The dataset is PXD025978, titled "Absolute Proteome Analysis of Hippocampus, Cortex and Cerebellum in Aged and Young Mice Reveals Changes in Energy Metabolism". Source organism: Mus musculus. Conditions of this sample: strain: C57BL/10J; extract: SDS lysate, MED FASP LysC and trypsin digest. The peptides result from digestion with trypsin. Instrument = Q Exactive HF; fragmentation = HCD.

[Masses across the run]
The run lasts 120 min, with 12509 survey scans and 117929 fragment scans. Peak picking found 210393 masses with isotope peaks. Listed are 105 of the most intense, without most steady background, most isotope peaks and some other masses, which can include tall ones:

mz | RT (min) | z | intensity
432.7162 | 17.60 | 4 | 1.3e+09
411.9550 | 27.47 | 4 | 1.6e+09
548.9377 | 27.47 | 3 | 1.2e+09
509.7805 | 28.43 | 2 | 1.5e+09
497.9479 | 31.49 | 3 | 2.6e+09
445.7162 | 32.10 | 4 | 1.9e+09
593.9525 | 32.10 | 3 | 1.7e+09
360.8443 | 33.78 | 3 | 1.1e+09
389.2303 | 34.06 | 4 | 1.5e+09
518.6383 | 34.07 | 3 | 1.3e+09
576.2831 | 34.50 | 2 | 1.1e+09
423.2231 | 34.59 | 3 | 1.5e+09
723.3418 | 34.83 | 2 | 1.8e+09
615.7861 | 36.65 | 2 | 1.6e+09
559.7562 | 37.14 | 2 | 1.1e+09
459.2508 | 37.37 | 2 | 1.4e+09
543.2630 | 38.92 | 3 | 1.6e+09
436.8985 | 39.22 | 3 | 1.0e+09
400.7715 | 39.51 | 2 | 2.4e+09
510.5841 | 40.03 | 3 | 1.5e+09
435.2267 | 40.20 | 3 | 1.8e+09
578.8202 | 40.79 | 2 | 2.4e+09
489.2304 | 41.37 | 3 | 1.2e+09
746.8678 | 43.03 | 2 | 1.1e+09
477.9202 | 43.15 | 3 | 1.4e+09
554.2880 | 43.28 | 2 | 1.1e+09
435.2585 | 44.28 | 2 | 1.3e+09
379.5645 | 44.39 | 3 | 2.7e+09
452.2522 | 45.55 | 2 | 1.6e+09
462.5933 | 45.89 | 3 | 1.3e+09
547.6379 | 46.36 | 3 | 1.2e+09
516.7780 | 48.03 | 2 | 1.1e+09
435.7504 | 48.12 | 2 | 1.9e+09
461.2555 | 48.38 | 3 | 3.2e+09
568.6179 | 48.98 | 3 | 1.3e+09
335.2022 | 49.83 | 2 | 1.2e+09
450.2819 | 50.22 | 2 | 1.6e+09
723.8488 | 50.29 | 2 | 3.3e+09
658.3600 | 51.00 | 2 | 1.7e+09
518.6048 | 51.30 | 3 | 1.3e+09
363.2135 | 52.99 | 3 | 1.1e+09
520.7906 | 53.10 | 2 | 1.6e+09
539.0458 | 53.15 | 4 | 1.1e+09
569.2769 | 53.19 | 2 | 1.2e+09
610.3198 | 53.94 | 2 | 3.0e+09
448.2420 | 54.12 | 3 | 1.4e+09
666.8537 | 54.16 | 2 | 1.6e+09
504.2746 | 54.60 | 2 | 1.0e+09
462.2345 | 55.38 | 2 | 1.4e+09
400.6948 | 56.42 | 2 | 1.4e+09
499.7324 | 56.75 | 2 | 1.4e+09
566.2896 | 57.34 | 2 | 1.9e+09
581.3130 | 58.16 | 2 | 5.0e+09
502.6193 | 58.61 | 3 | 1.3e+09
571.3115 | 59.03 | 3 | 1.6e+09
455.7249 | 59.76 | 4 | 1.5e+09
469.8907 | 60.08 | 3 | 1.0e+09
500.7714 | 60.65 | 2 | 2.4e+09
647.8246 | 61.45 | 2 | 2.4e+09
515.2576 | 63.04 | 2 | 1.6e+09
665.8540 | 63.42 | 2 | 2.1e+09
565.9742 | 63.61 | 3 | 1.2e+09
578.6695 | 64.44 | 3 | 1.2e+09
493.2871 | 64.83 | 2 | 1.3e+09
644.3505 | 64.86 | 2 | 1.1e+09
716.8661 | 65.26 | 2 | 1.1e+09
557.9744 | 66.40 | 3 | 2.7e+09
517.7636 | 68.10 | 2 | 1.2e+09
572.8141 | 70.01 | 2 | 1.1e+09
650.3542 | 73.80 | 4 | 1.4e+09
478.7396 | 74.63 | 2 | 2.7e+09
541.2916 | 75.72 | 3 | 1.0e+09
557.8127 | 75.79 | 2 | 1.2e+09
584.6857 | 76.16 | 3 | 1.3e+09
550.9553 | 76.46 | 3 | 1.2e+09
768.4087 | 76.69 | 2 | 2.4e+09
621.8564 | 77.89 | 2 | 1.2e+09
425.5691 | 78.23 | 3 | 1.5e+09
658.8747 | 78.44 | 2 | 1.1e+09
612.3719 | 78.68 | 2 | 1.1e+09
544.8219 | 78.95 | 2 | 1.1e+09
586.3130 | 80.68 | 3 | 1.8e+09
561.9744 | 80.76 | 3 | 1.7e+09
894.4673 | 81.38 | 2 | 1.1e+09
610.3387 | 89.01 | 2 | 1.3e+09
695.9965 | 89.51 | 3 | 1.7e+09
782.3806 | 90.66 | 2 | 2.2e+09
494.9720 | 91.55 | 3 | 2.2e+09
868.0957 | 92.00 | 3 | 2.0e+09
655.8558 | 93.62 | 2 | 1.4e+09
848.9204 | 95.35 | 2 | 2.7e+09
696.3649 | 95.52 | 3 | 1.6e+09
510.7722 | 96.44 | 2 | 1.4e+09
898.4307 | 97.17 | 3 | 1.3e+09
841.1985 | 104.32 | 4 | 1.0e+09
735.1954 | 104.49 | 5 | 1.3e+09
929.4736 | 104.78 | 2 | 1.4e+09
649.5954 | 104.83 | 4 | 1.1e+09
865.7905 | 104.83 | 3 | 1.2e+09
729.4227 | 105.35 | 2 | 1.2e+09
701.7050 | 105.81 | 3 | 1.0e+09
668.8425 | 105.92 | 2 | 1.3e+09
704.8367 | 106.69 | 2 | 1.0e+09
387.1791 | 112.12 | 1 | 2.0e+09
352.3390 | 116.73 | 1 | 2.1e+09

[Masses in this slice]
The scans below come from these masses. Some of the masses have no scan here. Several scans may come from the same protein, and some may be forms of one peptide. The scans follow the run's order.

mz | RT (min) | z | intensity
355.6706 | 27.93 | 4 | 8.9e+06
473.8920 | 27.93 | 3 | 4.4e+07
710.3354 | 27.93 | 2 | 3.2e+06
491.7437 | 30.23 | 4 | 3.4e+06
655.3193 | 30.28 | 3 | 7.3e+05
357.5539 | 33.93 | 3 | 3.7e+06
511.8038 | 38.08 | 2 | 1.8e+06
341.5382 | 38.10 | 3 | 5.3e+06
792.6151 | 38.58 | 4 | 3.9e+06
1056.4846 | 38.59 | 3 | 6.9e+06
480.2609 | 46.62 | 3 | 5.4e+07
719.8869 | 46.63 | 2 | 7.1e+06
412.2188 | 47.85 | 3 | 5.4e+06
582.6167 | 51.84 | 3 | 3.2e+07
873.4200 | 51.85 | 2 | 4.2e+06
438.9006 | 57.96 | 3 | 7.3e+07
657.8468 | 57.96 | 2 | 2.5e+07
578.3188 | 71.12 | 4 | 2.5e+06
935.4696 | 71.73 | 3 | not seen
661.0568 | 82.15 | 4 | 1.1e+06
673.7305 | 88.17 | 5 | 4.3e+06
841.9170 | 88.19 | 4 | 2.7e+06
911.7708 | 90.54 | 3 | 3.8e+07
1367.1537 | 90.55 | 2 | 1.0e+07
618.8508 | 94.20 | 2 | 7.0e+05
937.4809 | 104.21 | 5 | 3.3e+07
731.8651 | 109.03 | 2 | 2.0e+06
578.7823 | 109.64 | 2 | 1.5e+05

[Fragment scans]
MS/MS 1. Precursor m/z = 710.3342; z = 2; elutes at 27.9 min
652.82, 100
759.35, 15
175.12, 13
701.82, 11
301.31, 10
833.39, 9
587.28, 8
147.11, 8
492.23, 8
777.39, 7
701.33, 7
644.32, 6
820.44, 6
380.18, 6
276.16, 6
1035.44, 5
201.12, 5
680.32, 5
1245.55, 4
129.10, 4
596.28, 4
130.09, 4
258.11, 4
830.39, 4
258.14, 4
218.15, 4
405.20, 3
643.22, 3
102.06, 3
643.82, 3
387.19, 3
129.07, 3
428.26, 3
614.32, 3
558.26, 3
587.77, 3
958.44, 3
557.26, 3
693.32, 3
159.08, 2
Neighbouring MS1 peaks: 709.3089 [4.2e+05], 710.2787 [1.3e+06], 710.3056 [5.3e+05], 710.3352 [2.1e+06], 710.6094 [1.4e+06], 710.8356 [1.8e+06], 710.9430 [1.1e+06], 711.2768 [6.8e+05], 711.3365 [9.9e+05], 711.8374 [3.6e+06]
Top hit: DIRSDTSGHFER
ID confidence: 90%
Other contenders: n/a
Peak assignments: [(175.12, "y1"), (833.39, "y7"), (1035.44, "y9"), (596.28, "y10^2"), (652.82, "y11^2"), (587.28, "b5"), (1245.55, "b11"), (587.77, "y10-NH3^2"), (643.82, "y11-H2O^2"), (644.32, "y11-NH3^2"), (201.12, "a2"), (701.33, "parent-H2O^2"), (701.82, "parent-NH3^2"), (102.06, "E immonium")]

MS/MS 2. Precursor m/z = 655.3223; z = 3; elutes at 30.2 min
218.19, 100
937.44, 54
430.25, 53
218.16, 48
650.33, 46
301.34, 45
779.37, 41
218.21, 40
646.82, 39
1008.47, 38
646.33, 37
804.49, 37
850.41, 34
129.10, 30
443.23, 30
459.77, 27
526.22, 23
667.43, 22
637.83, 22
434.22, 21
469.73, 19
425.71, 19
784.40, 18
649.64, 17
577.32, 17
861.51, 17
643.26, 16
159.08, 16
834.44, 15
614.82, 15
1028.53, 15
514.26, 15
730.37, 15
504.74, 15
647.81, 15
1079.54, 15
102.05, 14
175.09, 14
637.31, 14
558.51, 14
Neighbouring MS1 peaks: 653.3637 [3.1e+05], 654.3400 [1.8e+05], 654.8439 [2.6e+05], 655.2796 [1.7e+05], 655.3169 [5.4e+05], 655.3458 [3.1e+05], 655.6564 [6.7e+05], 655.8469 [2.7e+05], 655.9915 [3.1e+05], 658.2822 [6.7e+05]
Top hit: VSRNPTETAASAEDMTRK
ID confidence: 90%
Other contenders: n/a
Peak assignments: [(650.33, "y5"), (779.37, "y6"), (850.41, "y7"), (425.71, "y7^2"), (937.44, "y8"), (1008.47, "y9"), (504.74, "y9^2"), (784.40, "b7"), (443.23, "b8^2"), (514.26, "b10^2"), (129.10, "y1-H2O"), (434.22, "b8-H2O^2"), (469.73, "b9-H2O^2"), (649.64, "parent-NH3^3"), (102.05, "E immonium")]

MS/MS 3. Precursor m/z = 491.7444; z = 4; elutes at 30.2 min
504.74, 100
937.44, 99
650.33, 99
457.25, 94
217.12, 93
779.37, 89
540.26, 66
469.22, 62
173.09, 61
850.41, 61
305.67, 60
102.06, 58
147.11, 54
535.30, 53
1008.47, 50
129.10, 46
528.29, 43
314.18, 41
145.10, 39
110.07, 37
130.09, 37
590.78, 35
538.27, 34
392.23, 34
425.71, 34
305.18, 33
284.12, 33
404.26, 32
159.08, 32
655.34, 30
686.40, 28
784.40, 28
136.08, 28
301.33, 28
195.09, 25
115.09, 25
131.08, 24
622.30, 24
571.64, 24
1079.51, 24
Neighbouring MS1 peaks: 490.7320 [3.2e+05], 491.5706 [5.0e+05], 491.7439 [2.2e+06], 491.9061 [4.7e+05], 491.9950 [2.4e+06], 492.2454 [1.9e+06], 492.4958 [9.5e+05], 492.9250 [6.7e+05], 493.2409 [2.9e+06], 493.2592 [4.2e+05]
The same neutral mass as scan 2, at another charge and at about the same time. Shared peaks include that scan's b7, y5, y6, y7, y7^2, y8, y9 and y9^2.
Top hit: VSRNPTETAASAEDMTRK
ID confidence: 99%
Other contenders: n/a
Peak assignments: [(147.11, "y1"), (404.26, "y3"), (535.30, "y4"), (650.33, "y5"), (779.37, "y6"), (850.41, "y7"), (425.71, "y7^2"), (937.44, "y8"), (469.22, "y8^2"), (1008.47, "y9"), (504.74, "y9^2"), (1079.51, "y10"), (540.26, "y10^2"), (590.78, "y11^2"), (622.30, "y17^3"), (457.25, "b4"), (784.40, "b7"), (129.10, "y1-H2O"), (130.09, "y1-NH3"), (131.08, "int AS-CO"), (145.10, "int TA-CO"), (159.08, "int AS"), (173.09, "int TA"), (102.06, "E immonium")]

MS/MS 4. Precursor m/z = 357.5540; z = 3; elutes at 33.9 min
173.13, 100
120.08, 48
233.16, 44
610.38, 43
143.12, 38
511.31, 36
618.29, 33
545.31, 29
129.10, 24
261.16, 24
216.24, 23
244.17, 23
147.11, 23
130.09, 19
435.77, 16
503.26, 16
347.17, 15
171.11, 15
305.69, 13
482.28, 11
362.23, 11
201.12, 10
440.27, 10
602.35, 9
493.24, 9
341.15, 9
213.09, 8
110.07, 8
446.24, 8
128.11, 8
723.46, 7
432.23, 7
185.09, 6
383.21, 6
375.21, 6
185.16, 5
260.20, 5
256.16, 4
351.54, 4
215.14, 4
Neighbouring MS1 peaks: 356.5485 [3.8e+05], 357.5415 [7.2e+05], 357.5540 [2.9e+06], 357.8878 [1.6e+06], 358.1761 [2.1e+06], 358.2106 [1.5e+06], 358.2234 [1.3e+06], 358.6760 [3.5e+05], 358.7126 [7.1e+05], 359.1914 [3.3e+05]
Top hit: SIFLVAHRK
ID confidence: 99%
Other contenders: n/a
Peak assignments: [(147.11, "y1"), (440.27, "y3"), (511.31, "y4"), (256.16, "y4^2"), (610.38, "y5"), (305.69, "y5^2"), (723.46, "y6"), (362.23, "y6^2"), (435.77, "y7^2"), (201.12, "b2"), (129.10, "y1-H2O"), (130.09, "y1-NH3"), (173.13, "a2"), (143.12, "int VA-CO"), (171.11, "int VA"), (233.16, "int IF-CO"), (261.16, "int IF"), (110.07, "H immonium"), (120.08, "F immonium")]

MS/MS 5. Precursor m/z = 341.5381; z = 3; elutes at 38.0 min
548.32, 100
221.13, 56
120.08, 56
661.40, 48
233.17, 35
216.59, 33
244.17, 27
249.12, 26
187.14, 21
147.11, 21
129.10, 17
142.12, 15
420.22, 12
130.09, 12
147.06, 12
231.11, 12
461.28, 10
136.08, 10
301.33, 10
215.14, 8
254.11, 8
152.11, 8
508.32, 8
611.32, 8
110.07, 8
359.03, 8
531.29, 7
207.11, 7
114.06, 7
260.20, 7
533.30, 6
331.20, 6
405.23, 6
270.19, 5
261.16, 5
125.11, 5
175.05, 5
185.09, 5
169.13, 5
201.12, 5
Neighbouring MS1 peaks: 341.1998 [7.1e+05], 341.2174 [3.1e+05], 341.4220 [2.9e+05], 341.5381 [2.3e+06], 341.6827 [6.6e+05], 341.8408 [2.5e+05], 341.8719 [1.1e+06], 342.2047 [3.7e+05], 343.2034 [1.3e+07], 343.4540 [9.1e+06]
Top hit: LTFISGRTK
ID confidence: 99%
Other contenders: n/a
Peak assignments: [(147.11, "y1"), (461.28, "y4"), (548.32, "y5"), (661.40, "y6"), (331.20, "y6^2"), (215.14, "b2"), (129.10, "y1-H2O"), (130.09, "y1-NH3"), (531.29, "y5-NH3"), (187.14, "a2"), (201.12, "int IS"), (221.13, "int TF-CO"), (231.11, "int TF-H2O"), (233.17, "int FI-CO"), (249.12, "int TF"), (261.16, "int FI"), (120.08, "F immonium")]

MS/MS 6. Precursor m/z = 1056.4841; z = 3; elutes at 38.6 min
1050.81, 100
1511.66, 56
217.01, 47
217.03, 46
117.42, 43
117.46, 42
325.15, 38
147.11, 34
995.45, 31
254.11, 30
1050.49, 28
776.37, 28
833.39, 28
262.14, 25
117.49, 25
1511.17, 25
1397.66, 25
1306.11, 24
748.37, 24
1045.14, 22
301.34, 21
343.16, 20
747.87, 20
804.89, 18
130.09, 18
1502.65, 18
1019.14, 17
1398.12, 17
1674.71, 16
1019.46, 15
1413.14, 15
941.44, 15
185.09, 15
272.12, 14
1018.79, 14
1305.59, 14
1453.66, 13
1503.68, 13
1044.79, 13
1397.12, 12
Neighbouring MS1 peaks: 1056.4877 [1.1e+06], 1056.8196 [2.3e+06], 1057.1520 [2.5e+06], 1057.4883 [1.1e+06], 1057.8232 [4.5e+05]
Top hit: [+42.0106]-AASASQGGRSGGGGGSSGAGGGPSCGTSSSRSGLLDK
ID confidence: 90%
Other contenders: n/a
Peak assignments: [(147.11, "y1"), (262.14, "y2"), (1397.66, "y14"), (747.87, "y15^2"), (776.37, "y16^2"), (804.89, "y17^2"), (833.39, "y18^2"), (1305.59, "y31^2"), (1413.14, "y33^2"), (185.09, "b2"), (272.12, "b3"), (343.16, "b4"), (1502.65, "b19"), (1397.12, "b34^2"), (1453.66, "b35^2"), (1511.17, "b36^2"), (130.09, "y1-NH3"), (254.11, "b3-H2O"), (325.15, "b4-H2O"), (1050.49, "parent-H2O^3"), (1050.81, "parent-NH3^3"), (748.37, "y15^2 iso1"), (1511.66, "b36^2 iso1")]

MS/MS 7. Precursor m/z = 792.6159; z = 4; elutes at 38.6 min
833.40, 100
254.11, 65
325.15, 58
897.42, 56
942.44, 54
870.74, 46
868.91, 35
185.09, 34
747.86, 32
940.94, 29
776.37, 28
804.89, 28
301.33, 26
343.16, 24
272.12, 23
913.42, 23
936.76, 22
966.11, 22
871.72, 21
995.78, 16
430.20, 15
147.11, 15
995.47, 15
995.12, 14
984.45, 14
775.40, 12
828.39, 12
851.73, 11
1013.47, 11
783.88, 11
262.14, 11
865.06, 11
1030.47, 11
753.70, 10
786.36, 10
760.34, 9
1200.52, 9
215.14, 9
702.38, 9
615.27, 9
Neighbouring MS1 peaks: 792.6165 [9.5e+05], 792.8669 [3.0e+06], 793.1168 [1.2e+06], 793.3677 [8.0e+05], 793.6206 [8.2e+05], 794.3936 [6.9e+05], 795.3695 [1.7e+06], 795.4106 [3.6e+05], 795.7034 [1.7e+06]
The same neutral mass as scan 6, at another charge and at about the same time. Shared peaks include that scan's b3, b4, y1, y2, y15^2, y16^2, y17^2 and y18^2.
Top hit: [+42.0106]-AASASQGGRSGGGGGSSGAGGGPSCGTSSSRSGLLDK
ID confidence: 90%
Other contenders: n/a
Peak assignments: [(147.11, "y1"), (262.14, "y2"), (747.86, "y15^2"), (776.37, "y16^2"), (804.89, "y17^2"), (833.40, "y18^2"), (868.91, "y19^2"), (897.42, "y20^2"), (940.94, "y21^2"), (984.45, "y22^2"), (851.73, "y30^3"), (870.74, "y31^3"), (913.42, "y32^3"), (942.44, "y33^3"), (966.11, "y34^3"), (995.12, "y35^3"), (185.09, "b2"), (272.12, "b3"), (343.16, "b4"), (430.20, "b5"), (615.27, "b7"), (828.39, "b9"), (254.11, "b3-H2O"), (325.15, "b4-H2O")]

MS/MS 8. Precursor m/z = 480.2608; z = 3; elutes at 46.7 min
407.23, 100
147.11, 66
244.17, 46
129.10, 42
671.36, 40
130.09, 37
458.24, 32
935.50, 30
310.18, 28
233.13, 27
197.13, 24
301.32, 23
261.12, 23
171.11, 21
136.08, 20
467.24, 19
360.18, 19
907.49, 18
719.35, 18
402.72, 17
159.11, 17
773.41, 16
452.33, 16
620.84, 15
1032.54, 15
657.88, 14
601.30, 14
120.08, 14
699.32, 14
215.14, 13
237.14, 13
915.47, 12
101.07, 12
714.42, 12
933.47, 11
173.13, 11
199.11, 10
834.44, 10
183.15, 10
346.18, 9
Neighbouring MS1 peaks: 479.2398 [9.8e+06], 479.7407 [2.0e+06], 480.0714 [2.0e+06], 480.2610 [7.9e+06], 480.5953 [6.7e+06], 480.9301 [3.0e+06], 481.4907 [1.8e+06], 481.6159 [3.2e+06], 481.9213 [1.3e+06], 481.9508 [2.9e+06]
Top hit: PTYRNSITVPYK
ID confidence: 99%
Other contenders: n/a
Peak assignments: [(147.11, "y1"), (310.18, "y2"), (407.23, "y3"), (620.84, "y10^2"), (671.36, "y11^2"), (199.11, "b2"), (719.35, "b6"), (360.18, "b6^2"), (933.47, "b8"), (467.24, "b8^2"), (1032.54, "b9"), (129.10, "y1-H2O"), (130.09, "y1-NH3"), (915.47, "b8-H2O"), (458.24, "b8-H2O^2"), (171.11, "a2"), (197.13, "int VP"), (215.14, "int IT"), (233.13, "int PY-CO"), (261.12, "int PY"), (136.08, "Y immonium")]

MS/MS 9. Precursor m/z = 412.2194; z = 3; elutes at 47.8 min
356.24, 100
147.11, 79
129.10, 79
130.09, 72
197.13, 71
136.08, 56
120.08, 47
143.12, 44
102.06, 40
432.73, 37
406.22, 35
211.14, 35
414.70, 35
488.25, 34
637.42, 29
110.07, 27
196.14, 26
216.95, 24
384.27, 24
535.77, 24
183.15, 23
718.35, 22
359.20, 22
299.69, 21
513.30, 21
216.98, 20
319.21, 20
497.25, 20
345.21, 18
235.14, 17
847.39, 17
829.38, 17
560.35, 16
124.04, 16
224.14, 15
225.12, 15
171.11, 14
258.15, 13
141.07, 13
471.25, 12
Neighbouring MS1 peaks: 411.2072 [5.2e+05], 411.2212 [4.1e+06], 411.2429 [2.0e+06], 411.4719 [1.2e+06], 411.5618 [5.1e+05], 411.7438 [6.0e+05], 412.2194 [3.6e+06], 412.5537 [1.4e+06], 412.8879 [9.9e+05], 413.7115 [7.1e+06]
Top hit: QLEFGRDLEK
ID confidence: 90%
Other contenders: n/a
Peak assignments: [(147.11, "y1"), (359.20, "y6^2"), (432.73, "y7^2"), (497.25, "y8^2"), (129.10, "y1-H2O"), (130.09, "y1-NH3"), (258.15, "y2-H2O"), (488.25, "y8-H2O^2"), (224.14, "b2-H2O"), (225.12, "b2-NH3"), (829.38, "b7-NH3"), (414.70, "b7-H2O^2"), (471.25, "b8-H2O^2"), (535.77, "b9-H2O^2"), (406.22, "parent-H2O^3"), (102.06, "E immonium"), (120.08, "F immonium")]

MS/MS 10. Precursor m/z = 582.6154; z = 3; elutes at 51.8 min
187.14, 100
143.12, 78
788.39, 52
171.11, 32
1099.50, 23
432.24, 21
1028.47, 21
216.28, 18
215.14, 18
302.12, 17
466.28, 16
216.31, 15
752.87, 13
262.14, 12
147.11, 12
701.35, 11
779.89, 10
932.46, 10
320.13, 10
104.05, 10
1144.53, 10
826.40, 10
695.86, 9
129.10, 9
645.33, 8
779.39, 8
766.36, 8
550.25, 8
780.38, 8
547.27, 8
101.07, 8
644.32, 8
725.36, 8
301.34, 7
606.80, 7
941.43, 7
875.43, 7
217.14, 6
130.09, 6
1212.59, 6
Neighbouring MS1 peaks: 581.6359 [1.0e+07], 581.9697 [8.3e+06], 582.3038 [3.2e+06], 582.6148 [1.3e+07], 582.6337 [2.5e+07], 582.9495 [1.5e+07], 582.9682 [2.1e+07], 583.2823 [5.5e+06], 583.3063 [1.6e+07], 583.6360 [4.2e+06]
Top hit: TLSTMIASDTSGDYRK
ID confidence: 99%
Other contenders: n/a
Peak assignments: [(147.11, "y1"), (466.28, "y3"), (725.36, "y6"), (826.40, "y7"), (941.43, "y8"), (1028.47, "y9"), (1099.50, "y10"), (550.25, "y10^2"), (1212.59, "y11"), (606.80, "y11^2"), (766.36, "y14^2"), (215.14, "b2"), (129.10, "y1-H2O"), (130.09, "y1-NH3"), (187.14, "a2"), (302.12, "int STM-H2O"), (320.13, "int STM"), (104.05, "M immonium")]

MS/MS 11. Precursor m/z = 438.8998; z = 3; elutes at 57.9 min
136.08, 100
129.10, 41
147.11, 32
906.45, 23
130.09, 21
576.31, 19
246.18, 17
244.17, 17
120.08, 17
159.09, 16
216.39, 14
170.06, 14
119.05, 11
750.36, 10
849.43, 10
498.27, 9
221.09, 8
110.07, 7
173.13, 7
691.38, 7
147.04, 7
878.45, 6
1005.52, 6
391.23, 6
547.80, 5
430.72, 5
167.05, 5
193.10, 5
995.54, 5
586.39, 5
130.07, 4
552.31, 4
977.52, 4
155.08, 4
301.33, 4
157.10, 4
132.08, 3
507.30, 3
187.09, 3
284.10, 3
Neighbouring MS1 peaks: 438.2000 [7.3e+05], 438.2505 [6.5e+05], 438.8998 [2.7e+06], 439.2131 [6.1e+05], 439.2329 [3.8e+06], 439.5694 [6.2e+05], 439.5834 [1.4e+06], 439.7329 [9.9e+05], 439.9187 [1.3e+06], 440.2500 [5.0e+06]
Top hit: YGVFMRVSEVK
ID confidence: 99%
Other contenders: n/a
Peak assignments: [(147.11, "y1"), (246.18, "y2"), (995.54, "y8"), (498.27, "y8^2"), (547.80, "y9^2"), (576.31, "y10^2"), (221.09, "b2"), (129.10, "y1-H2O"), (130.09, "y1-NH3"), (977.52, "y8-H2O"), (193.10, "a2"), (157.10, "int GV"), (120.08, "F immonium"), (136.08, "Y immonium")]

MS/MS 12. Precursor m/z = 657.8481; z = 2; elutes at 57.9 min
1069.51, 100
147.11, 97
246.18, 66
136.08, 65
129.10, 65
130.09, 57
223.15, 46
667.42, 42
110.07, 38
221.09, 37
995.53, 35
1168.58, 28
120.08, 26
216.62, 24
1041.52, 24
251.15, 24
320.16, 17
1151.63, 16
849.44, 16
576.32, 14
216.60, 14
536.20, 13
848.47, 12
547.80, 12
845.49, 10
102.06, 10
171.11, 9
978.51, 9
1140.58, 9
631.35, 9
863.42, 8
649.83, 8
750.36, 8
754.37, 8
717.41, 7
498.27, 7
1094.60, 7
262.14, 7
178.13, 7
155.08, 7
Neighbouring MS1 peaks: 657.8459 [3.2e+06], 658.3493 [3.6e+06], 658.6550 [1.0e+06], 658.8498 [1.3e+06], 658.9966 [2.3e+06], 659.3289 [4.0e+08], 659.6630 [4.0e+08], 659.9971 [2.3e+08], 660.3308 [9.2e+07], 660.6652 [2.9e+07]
Same neutral mass as scan 11, in a different charge state and at about the same time. The peaks in common include that scan's b2, y1, y2, y8, y8^2, y9^2 and y10^2.
Top hit: YGVFMRVSEVK
ID confidence: 99%
Other contenders: n/a
Peak assignments: [(147.11, "y1"), (246.18, "y2"), (848.47, "y7"), (995.53, "y8"), (498.27, "y8^2"), (1094.60, "y9"), (547.80, "y9^2"), (1151.63, "y10"), (576.32, "y10^2"), (221.09, "b2"), (320.16, "b3"), (754.37, "b6"), (1069.51, "b9"), (1168.58, "b10"), (129.10, "y1-H2O"), (130.09, "y1-NH3"), (978.51, "y8-NH3"), (1041.52, "a9"), (1140.58, "a10"), (102.06, "E immonium"), (120.08, "F immonium"), (136.08, "Y immonium")]

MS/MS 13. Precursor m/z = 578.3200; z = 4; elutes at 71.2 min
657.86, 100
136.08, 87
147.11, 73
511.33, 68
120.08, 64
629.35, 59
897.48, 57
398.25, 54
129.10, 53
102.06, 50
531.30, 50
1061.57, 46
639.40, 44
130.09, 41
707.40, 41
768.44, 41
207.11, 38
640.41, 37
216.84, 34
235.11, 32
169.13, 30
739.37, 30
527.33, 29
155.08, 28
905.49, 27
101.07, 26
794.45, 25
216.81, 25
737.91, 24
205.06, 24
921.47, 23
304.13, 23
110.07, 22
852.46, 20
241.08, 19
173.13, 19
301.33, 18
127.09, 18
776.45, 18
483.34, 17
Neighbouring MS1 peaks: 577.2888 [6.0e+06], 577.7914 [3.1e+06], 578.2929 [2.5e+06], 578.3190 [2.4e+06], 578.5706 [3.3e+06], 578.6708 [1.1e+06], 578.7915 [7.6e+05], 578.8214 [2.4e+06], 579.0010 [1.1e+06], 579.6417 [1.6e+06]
Top hit: RQLLQEEVGPVGVETMRQLK
ID confidence: 99%
Other contenders: n/a
Peak assignments: [(147.11, "y1"), (776.45, "y6"), (905.49, "y7"), (1061.57, "y9"), (531.30, "y9^2"), (629.35, "y11^2"), (657.86, "y12^2"), (707.40, "y13^2"), (398.25, "b3"), (511.33, "b4"), (639.40, "b5"), (768.44, "b6"), (897.48, "b7"), (129.10, "y1-H2O"), (130.09, "y1-NH3"), (527.33, "y4-NH3"), (483.34, "a4"), (127.09, "int GP-CO"), (155.08, "int GP"), (101.07, "Q immonium"), (102.06, "E immonium")]

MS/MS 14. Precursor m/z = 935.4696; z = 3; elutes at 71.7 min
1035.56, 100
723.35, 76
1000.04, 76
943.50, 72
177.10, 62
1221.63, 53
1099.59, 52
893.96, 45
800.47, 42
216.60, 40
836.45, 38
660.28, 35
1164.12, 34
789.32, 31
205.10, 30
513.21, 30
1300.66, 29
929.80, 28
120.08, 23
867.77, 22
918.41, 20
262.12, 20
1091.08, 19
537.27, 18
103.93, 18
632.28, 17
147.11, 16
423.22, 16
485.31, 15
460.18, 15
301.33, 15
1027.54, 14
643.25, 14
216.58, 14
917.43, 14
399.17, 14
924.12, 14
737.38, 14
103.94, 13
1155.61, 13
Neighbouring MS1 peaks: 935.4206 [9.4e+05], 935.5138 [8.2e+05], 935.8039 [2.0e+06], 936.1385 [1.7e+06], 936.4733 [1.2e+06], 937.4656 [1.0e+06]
Top hit: GFGTDEQAIVDVVSNRSNDQRQQIK
ID confidence: 99%
Other contenders: n/a
Peak assignments: [(147.11, "y1"), (800.47, "y6"), (737.38, "y12^2"), (836.45, "y14^2"), (893.96, "y15^2"), (943.50, "y16^2"), (1000.04, "y17^2"), (1035.56, "y18^2"), (1099.59, "y19^2"), (1221.63, "y21^2"), (1300.66, "y23^2"), (205.10, "b2"), (262.12, "b3"), (1091.08, "y19-NH3^2"), (460.18, "b5-H2O"), (177.10, "a2"), (929.80, "parent-NH3^3"), (120.08, "F immonium")]

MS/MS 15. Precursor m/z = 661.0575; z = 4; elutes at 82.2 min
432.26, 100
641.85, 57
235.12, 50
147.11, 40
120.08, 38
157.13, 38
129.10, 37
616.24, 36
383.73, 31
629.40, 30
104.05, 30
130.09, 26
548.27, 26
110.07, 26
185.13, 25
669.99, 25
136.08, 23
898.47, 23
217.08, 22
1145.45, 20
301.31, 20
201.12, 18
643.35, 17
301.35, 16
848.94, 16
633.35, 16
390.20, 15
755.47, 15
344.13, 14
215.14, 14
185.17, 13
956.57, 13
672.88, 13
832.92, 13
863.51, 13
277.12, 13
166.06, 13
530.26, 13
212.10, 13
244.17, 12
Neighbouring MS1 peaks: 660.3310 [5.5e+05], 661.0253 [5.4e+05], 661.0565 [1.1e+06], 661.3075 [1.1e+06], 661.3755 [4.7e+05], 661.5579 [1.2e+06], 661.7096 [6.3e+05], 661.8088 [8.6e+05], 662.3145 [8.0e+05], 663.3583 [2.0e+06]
Top hit: QTMASDPHSLEEFCSDPHAVAGALK
ID confidence: 90%
Other contenders: n/a
Peak assignments: [(147.11, "y1"), (629.40, "y7"), (383.73, "y8^2"), (863.51, "y9"), (432.26, "y9^2"), (669.99, "y19^3"), (129.10, "y1-H2O"), (130.09, "y1-NH3"), (212.10, "b2-H2O"), (344.13, "b3-NH3"), (616.24, "b6-H2O"), (157.13, "int AL-CO"), (185.13, "int AL"), (201.12, "int SL"), (235.12, "int PH"), (277.12, "int EF"), (104.05, "M immonium"), (110.07, "H immonium"), (120.08, "F immonium")]

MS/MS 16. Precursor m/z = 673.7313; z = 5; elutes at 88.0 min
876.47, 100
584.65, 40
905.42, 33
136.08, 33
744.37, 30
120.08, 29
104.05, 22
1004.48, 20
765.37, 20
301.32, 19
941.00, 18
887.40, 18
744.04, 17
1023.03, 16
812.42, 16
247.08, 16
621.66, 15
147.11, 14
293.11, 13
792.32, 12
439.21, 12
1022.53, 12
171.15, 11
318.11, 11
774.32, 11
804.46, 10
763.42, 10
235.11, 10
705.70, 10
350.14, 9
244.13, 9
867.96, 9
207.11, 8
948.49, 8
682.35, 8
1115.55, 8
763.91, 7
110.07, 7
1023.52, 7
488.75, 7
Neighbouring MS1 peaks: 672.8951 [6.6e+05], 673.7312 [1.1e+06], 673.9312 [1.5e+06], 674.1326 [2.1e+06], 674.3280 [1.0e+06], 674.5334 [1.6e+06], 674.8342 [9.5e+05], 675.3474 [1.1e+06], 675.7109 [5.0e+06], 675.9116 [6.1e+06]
Top hit: FFDHSGTLVMDAYEPEISRLHDSLATERK
ID confidence: 90%
Other contenders: n/a
Peak assignments: [(147.11, "y1"), (804.46, "y7"), (763.42, "y13^2"), (876.47, "y15^2"), (584.65, "y15^3"), (941.00, "y16^2"), (1022.53, "y17^2"), (705.70, "y18^3"), (1115.55, "y19^2"), (744.04, "y19^3"), (792.32, "b7"), (905.42, "b8"), (1004.48, "b9"), (867.96, "y15-NH3^2"), (774.32, "b7-H2O"), (887.40, "b8-H2O"), (207.11, "int AY-CO"), (235.11, "int AY"), (247.08, "int MD"), (293.11, "int YE"), (318.11, "int MDA"), (350.14, "int DAY"), (104.05, "M immonium"), (110.07, "H immonium"), (120.08, "F immonium"), (136.08, "Y immonium"), (744.37, "y19^3 iso1"), (1023.03, "y17^2 iso1")]

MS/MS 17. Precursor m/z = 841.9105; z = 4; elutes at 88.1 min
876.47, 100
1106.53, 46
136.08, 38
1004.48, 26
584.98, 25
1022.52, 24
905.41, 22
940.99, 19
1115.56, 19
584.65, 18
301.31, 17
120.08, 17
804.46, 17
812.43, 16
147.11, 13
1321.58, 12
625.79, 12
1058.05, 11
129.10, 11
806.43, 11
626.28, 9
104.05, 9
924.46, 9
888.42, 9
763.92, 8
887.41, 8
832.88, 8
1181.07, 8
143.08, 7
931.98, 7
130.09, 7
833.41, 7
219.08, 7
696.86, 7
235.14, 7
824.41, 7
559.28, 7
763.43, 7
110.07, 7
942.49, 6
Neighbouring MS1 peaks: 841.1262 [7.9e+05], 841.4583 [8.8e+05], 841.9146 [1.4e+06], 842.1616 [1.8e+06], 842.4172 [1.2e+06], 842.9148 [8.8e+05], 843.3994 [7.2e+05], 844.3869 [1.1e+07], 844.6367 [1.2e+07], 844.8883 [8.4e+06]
Same neutral mass as scan 16, at another charge and at about the same time. Recurring here: scan 16's y1, y7, y13^2, y15^2, y15^3, y16^2, y17^2 and y19^2.
Top hit: FFDHSGTLVMDAYEPEISRLHDSLATERK
ID confidence: 90%
Other contenders: n/a
Peak assignments: [(147.11, "y1"), (804.46, "y7"), (763.43, "y13^2"), (876.47, "y15^2"), (584.65, "y15^3"), (940.99, "y16^2"), (1022.52, "y17^2"), (1058.05, "y18^2"), (1115.56, "y19^2"), (1181.07, "y20^2"), (905.41, "b8"), (1004.48, "b9"), (625.79, "b11^2"), (1321.58, "b12"), (129.10, "y1-H2O"), (130.09, "y1-NH3"), (931.98, "y16-H2O^2"), (887.41, "b8-H2O"), (104.05, "M immonium"), (110.07, "H immonium"), (120.08, "F immonium"), (136.08, "Y immonium"), (584.98, "y15^3 iso1")]

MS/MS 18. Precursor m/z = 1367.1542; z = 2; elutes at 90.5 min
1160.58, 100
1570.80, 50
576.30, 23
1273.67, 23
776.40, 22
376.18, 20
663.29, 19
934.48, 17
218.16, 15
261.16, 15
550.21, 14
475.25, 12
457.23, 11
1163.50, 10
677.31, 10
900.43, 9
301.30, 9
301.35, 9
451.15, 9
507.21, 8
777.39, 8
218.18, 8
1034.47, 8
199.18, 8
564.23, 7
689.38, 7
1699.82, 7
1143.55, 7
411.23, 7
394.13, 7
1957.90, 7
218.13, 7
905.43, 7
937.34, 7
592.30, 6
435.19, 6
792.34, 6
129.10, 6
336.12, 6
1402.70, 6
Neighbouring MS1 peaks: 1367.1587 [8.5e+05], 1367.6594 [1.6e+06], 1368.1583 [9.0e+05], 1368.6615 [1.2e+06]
Top hit: LIDDYGVEEEPAELPEGTSLTVDNK
ID confidence: 99%
Other contenders: n/a
Peak assignments: [(261.16, "y2"), (376.18, "y3"), (475.25, "y4"), (576.30, "y5"), (689.38, "y6"), (934.48, "y9"), (1160.58, "y11"), (1273.67, "y12"), (1402.70, "y13"), (1570.80, "y15"), (1699.82, "y16"), (457.23, "b4"), (677.31, "b6"), (905.43, "b8"), (1034.47, "b9"), (1163.50, "b10"), (1957.90, "b18"), (129.10, "y1-H2O"), (1143.55, "y11-NH3"), (777.39, "y15-NH3^2"), (199.18, "a2"), (336.12, "int DYG"), (394.13, "int DDY"), (411.23, "int PAEL"), (435.19, "int DYGV"), (451.15, "int DDYG"), (507.21, "int IDDY")]

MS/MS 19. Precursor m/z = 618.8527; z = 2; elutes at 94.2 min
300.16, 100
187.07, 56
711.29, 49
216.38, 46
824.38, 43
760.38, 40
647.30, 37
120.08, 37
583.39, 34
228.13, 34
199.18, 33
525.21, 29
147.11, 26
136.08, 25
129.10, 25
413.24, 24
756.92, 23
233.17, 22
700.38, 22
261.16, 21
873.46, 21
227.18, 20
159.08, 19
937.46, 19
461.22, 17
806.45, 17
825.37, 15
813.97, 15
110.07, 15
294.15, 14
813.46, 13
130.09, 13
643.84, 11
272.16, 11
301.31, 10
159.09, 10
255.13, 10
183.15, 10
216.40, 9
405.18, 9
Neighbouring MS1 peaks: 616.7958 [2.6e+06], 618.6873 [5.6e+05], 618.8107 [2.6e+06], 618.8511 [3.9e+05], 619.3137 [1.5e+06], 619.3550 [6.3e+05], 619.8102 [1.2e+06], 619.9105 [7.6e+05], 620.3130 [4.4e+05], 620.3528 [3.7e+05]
Top hit: FLVAPLTFSNK
ID confidence: 70%
Other contenders: TVVRM[+15.9949]VTLSSK (5%)
More than one sequence is compatible with the scan.
Peak assignments, taking the likeliest candidate: [(147.11, "y1"), (806.45, "y7"), (261.16, "b2"), (129.10, "y1-H2O"), (130.09, "y1-NH3"), (233.17, "a2"), (120.08, "F immonium")]
Probable second peptide in the scan: DALLLWCQM[+15.9949]K (2+), giving b2 187.07, y2 294.15, b3 300.16, b4 413.24, y4 525.21, y5 711.29, y6 824.38, y7 937.46

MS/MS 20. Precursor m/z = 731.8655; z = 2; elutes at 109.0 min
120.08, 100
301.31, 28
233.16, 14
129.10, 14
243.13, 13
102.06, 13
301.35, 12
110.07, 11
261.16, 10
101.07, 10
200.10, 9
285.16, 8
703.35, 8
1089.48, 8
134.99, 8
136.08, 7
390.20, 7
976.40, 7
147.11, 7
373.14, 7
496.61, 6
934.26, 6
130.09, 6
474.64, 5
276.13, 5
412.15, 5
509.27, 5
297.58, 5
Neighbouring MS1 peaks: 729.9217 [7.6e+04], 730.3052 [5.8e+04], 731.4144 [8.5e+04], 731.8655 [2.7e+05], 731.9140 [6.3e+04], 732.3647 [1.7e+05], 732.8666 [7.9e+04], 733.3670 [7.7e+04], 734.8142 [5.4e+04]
Top hit: unknown

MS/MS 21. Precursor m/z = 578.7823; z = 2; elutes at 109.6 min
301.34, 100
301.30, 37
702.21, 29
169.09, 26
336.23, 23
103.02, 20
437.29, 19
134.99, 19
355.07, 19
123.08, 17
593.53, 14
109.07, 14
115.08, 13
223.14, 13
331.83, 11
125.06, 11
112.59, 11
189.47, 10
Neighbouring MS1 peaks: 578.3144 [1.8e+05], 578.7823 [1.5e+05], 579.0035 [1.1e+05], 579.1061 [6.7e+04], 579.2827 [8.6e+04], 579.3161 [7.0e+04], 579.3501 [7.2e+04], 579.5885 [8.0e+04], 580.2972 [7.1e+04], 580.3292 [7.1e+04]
Top hit: no confident match

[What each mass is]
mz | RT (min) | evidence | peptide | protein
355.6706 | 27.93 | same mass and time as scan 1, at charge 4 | DIRSDTSGHFER | Anxa7
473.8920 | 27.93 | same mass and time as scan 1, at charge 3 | DIRSDTSGHFER | Anxa7
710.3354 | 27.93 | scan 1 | DIRSDTSGHFER | Anxa7
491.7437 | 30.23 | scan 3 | VSRNPTETAASAEDMTRK | Sh3bp1
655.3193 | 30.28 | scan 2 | VSRNPTETAASAEDMTRK | Sh3bp1
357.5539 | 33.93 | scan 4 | SIFLVAHRK | Spcs2
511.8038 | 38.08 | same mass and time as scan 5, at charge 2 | LTFISGRTK | Spcs2
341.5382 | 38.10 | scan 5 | LTFISGRTK | Spcs2
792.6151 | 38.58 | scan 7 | [+42.0106]-AASASQGGRSGGGGGSSGAGGGPSCGTSSSRSGLLDK | Spcs2
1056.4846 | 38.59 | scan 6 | [+42.0106]-AASASQGGRSGGGGGSSGAGGGPSCGTSSSRSGLLDK | Spcs2
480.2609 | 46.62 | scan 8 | PTYRNSITVPYK | Pura
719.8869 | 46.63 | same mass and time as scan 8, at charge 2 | PTYRNSITVPYK | Pura
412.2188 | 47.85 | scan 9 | QLEFGRDLEK | Anxa7
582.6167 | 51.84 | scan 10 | TLSTMIASDTSGDYRK | Anxa7
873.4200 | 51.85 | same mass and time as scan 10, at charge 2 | TLSTMIASDTSGDYRK | Anxa7
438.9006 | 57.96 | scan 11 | YGVFMRVSEVK | Pura
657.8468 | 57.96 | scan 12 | YGVFMRVSEVK | Pura
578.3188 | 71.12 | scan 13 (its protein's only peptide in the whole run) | RQLLQEEVGPVGVETMRQLK | Ldhd (rests on one peptide)
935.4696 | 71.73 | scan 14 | GFGTDEQAIVDVVSNRSNDQRQQIK | Anxa7
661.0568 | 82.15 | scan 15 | QTMASDPHSLEEFCSDPHAVAGALK | Sh3bp1
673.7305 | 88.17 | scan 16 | FFDHSGTLVMDAYEPEISRLHDSLATERK | Spcs2
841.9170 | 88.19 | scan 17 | FFDHSGTLVMDAYEPEISRLHDSLATERK | Spcs2
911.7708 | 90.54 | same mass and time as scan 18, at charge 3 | LIDDYGVEEEPAELPEGTSLTVDNK | Pura
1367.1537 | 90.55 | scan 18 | LIDDYGVEEEPAELPEGTSLTVDNK | Pura
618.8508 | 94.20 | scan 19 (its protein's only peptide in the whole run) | FLVAPLTFSNK (uncertain) | Xylt1, if the peptide is right (rests on one peptide)
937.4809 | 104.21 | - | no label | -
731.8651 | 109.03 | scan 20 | no label | -
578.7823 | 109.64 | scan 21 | no label | -

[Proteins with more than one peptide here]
- Scans 1, 9, 10 and 14: 4 peptides of Annexin A7 (Anxa7, Q07076). These scans cover residues 175-199, 275-296 and 440-455 of its 463 residues.
- Scans 2, 3 and 15: 2 peptides of SH3 domain-binding protein 1 (Sh3bp1, P55194). These scans cover residues 325-349 and 538-555 of its 680 residues.
- Scans 4, 5, 6, 7, 16 and 17: 4 peptides of Signal peptidase complex subunit 2 (Spcs2, Q9CYN2). These scans cover residues 2-38, 138-146, 174-182 and 196-224 of its 226 residues.
- Scans 8, 11, 12 and 18: 3 peptides of Transcriptional activator protein Pur-alpha (Pura, P42669). These scans cover residues 204-228 and 239-261 of its 321 residues.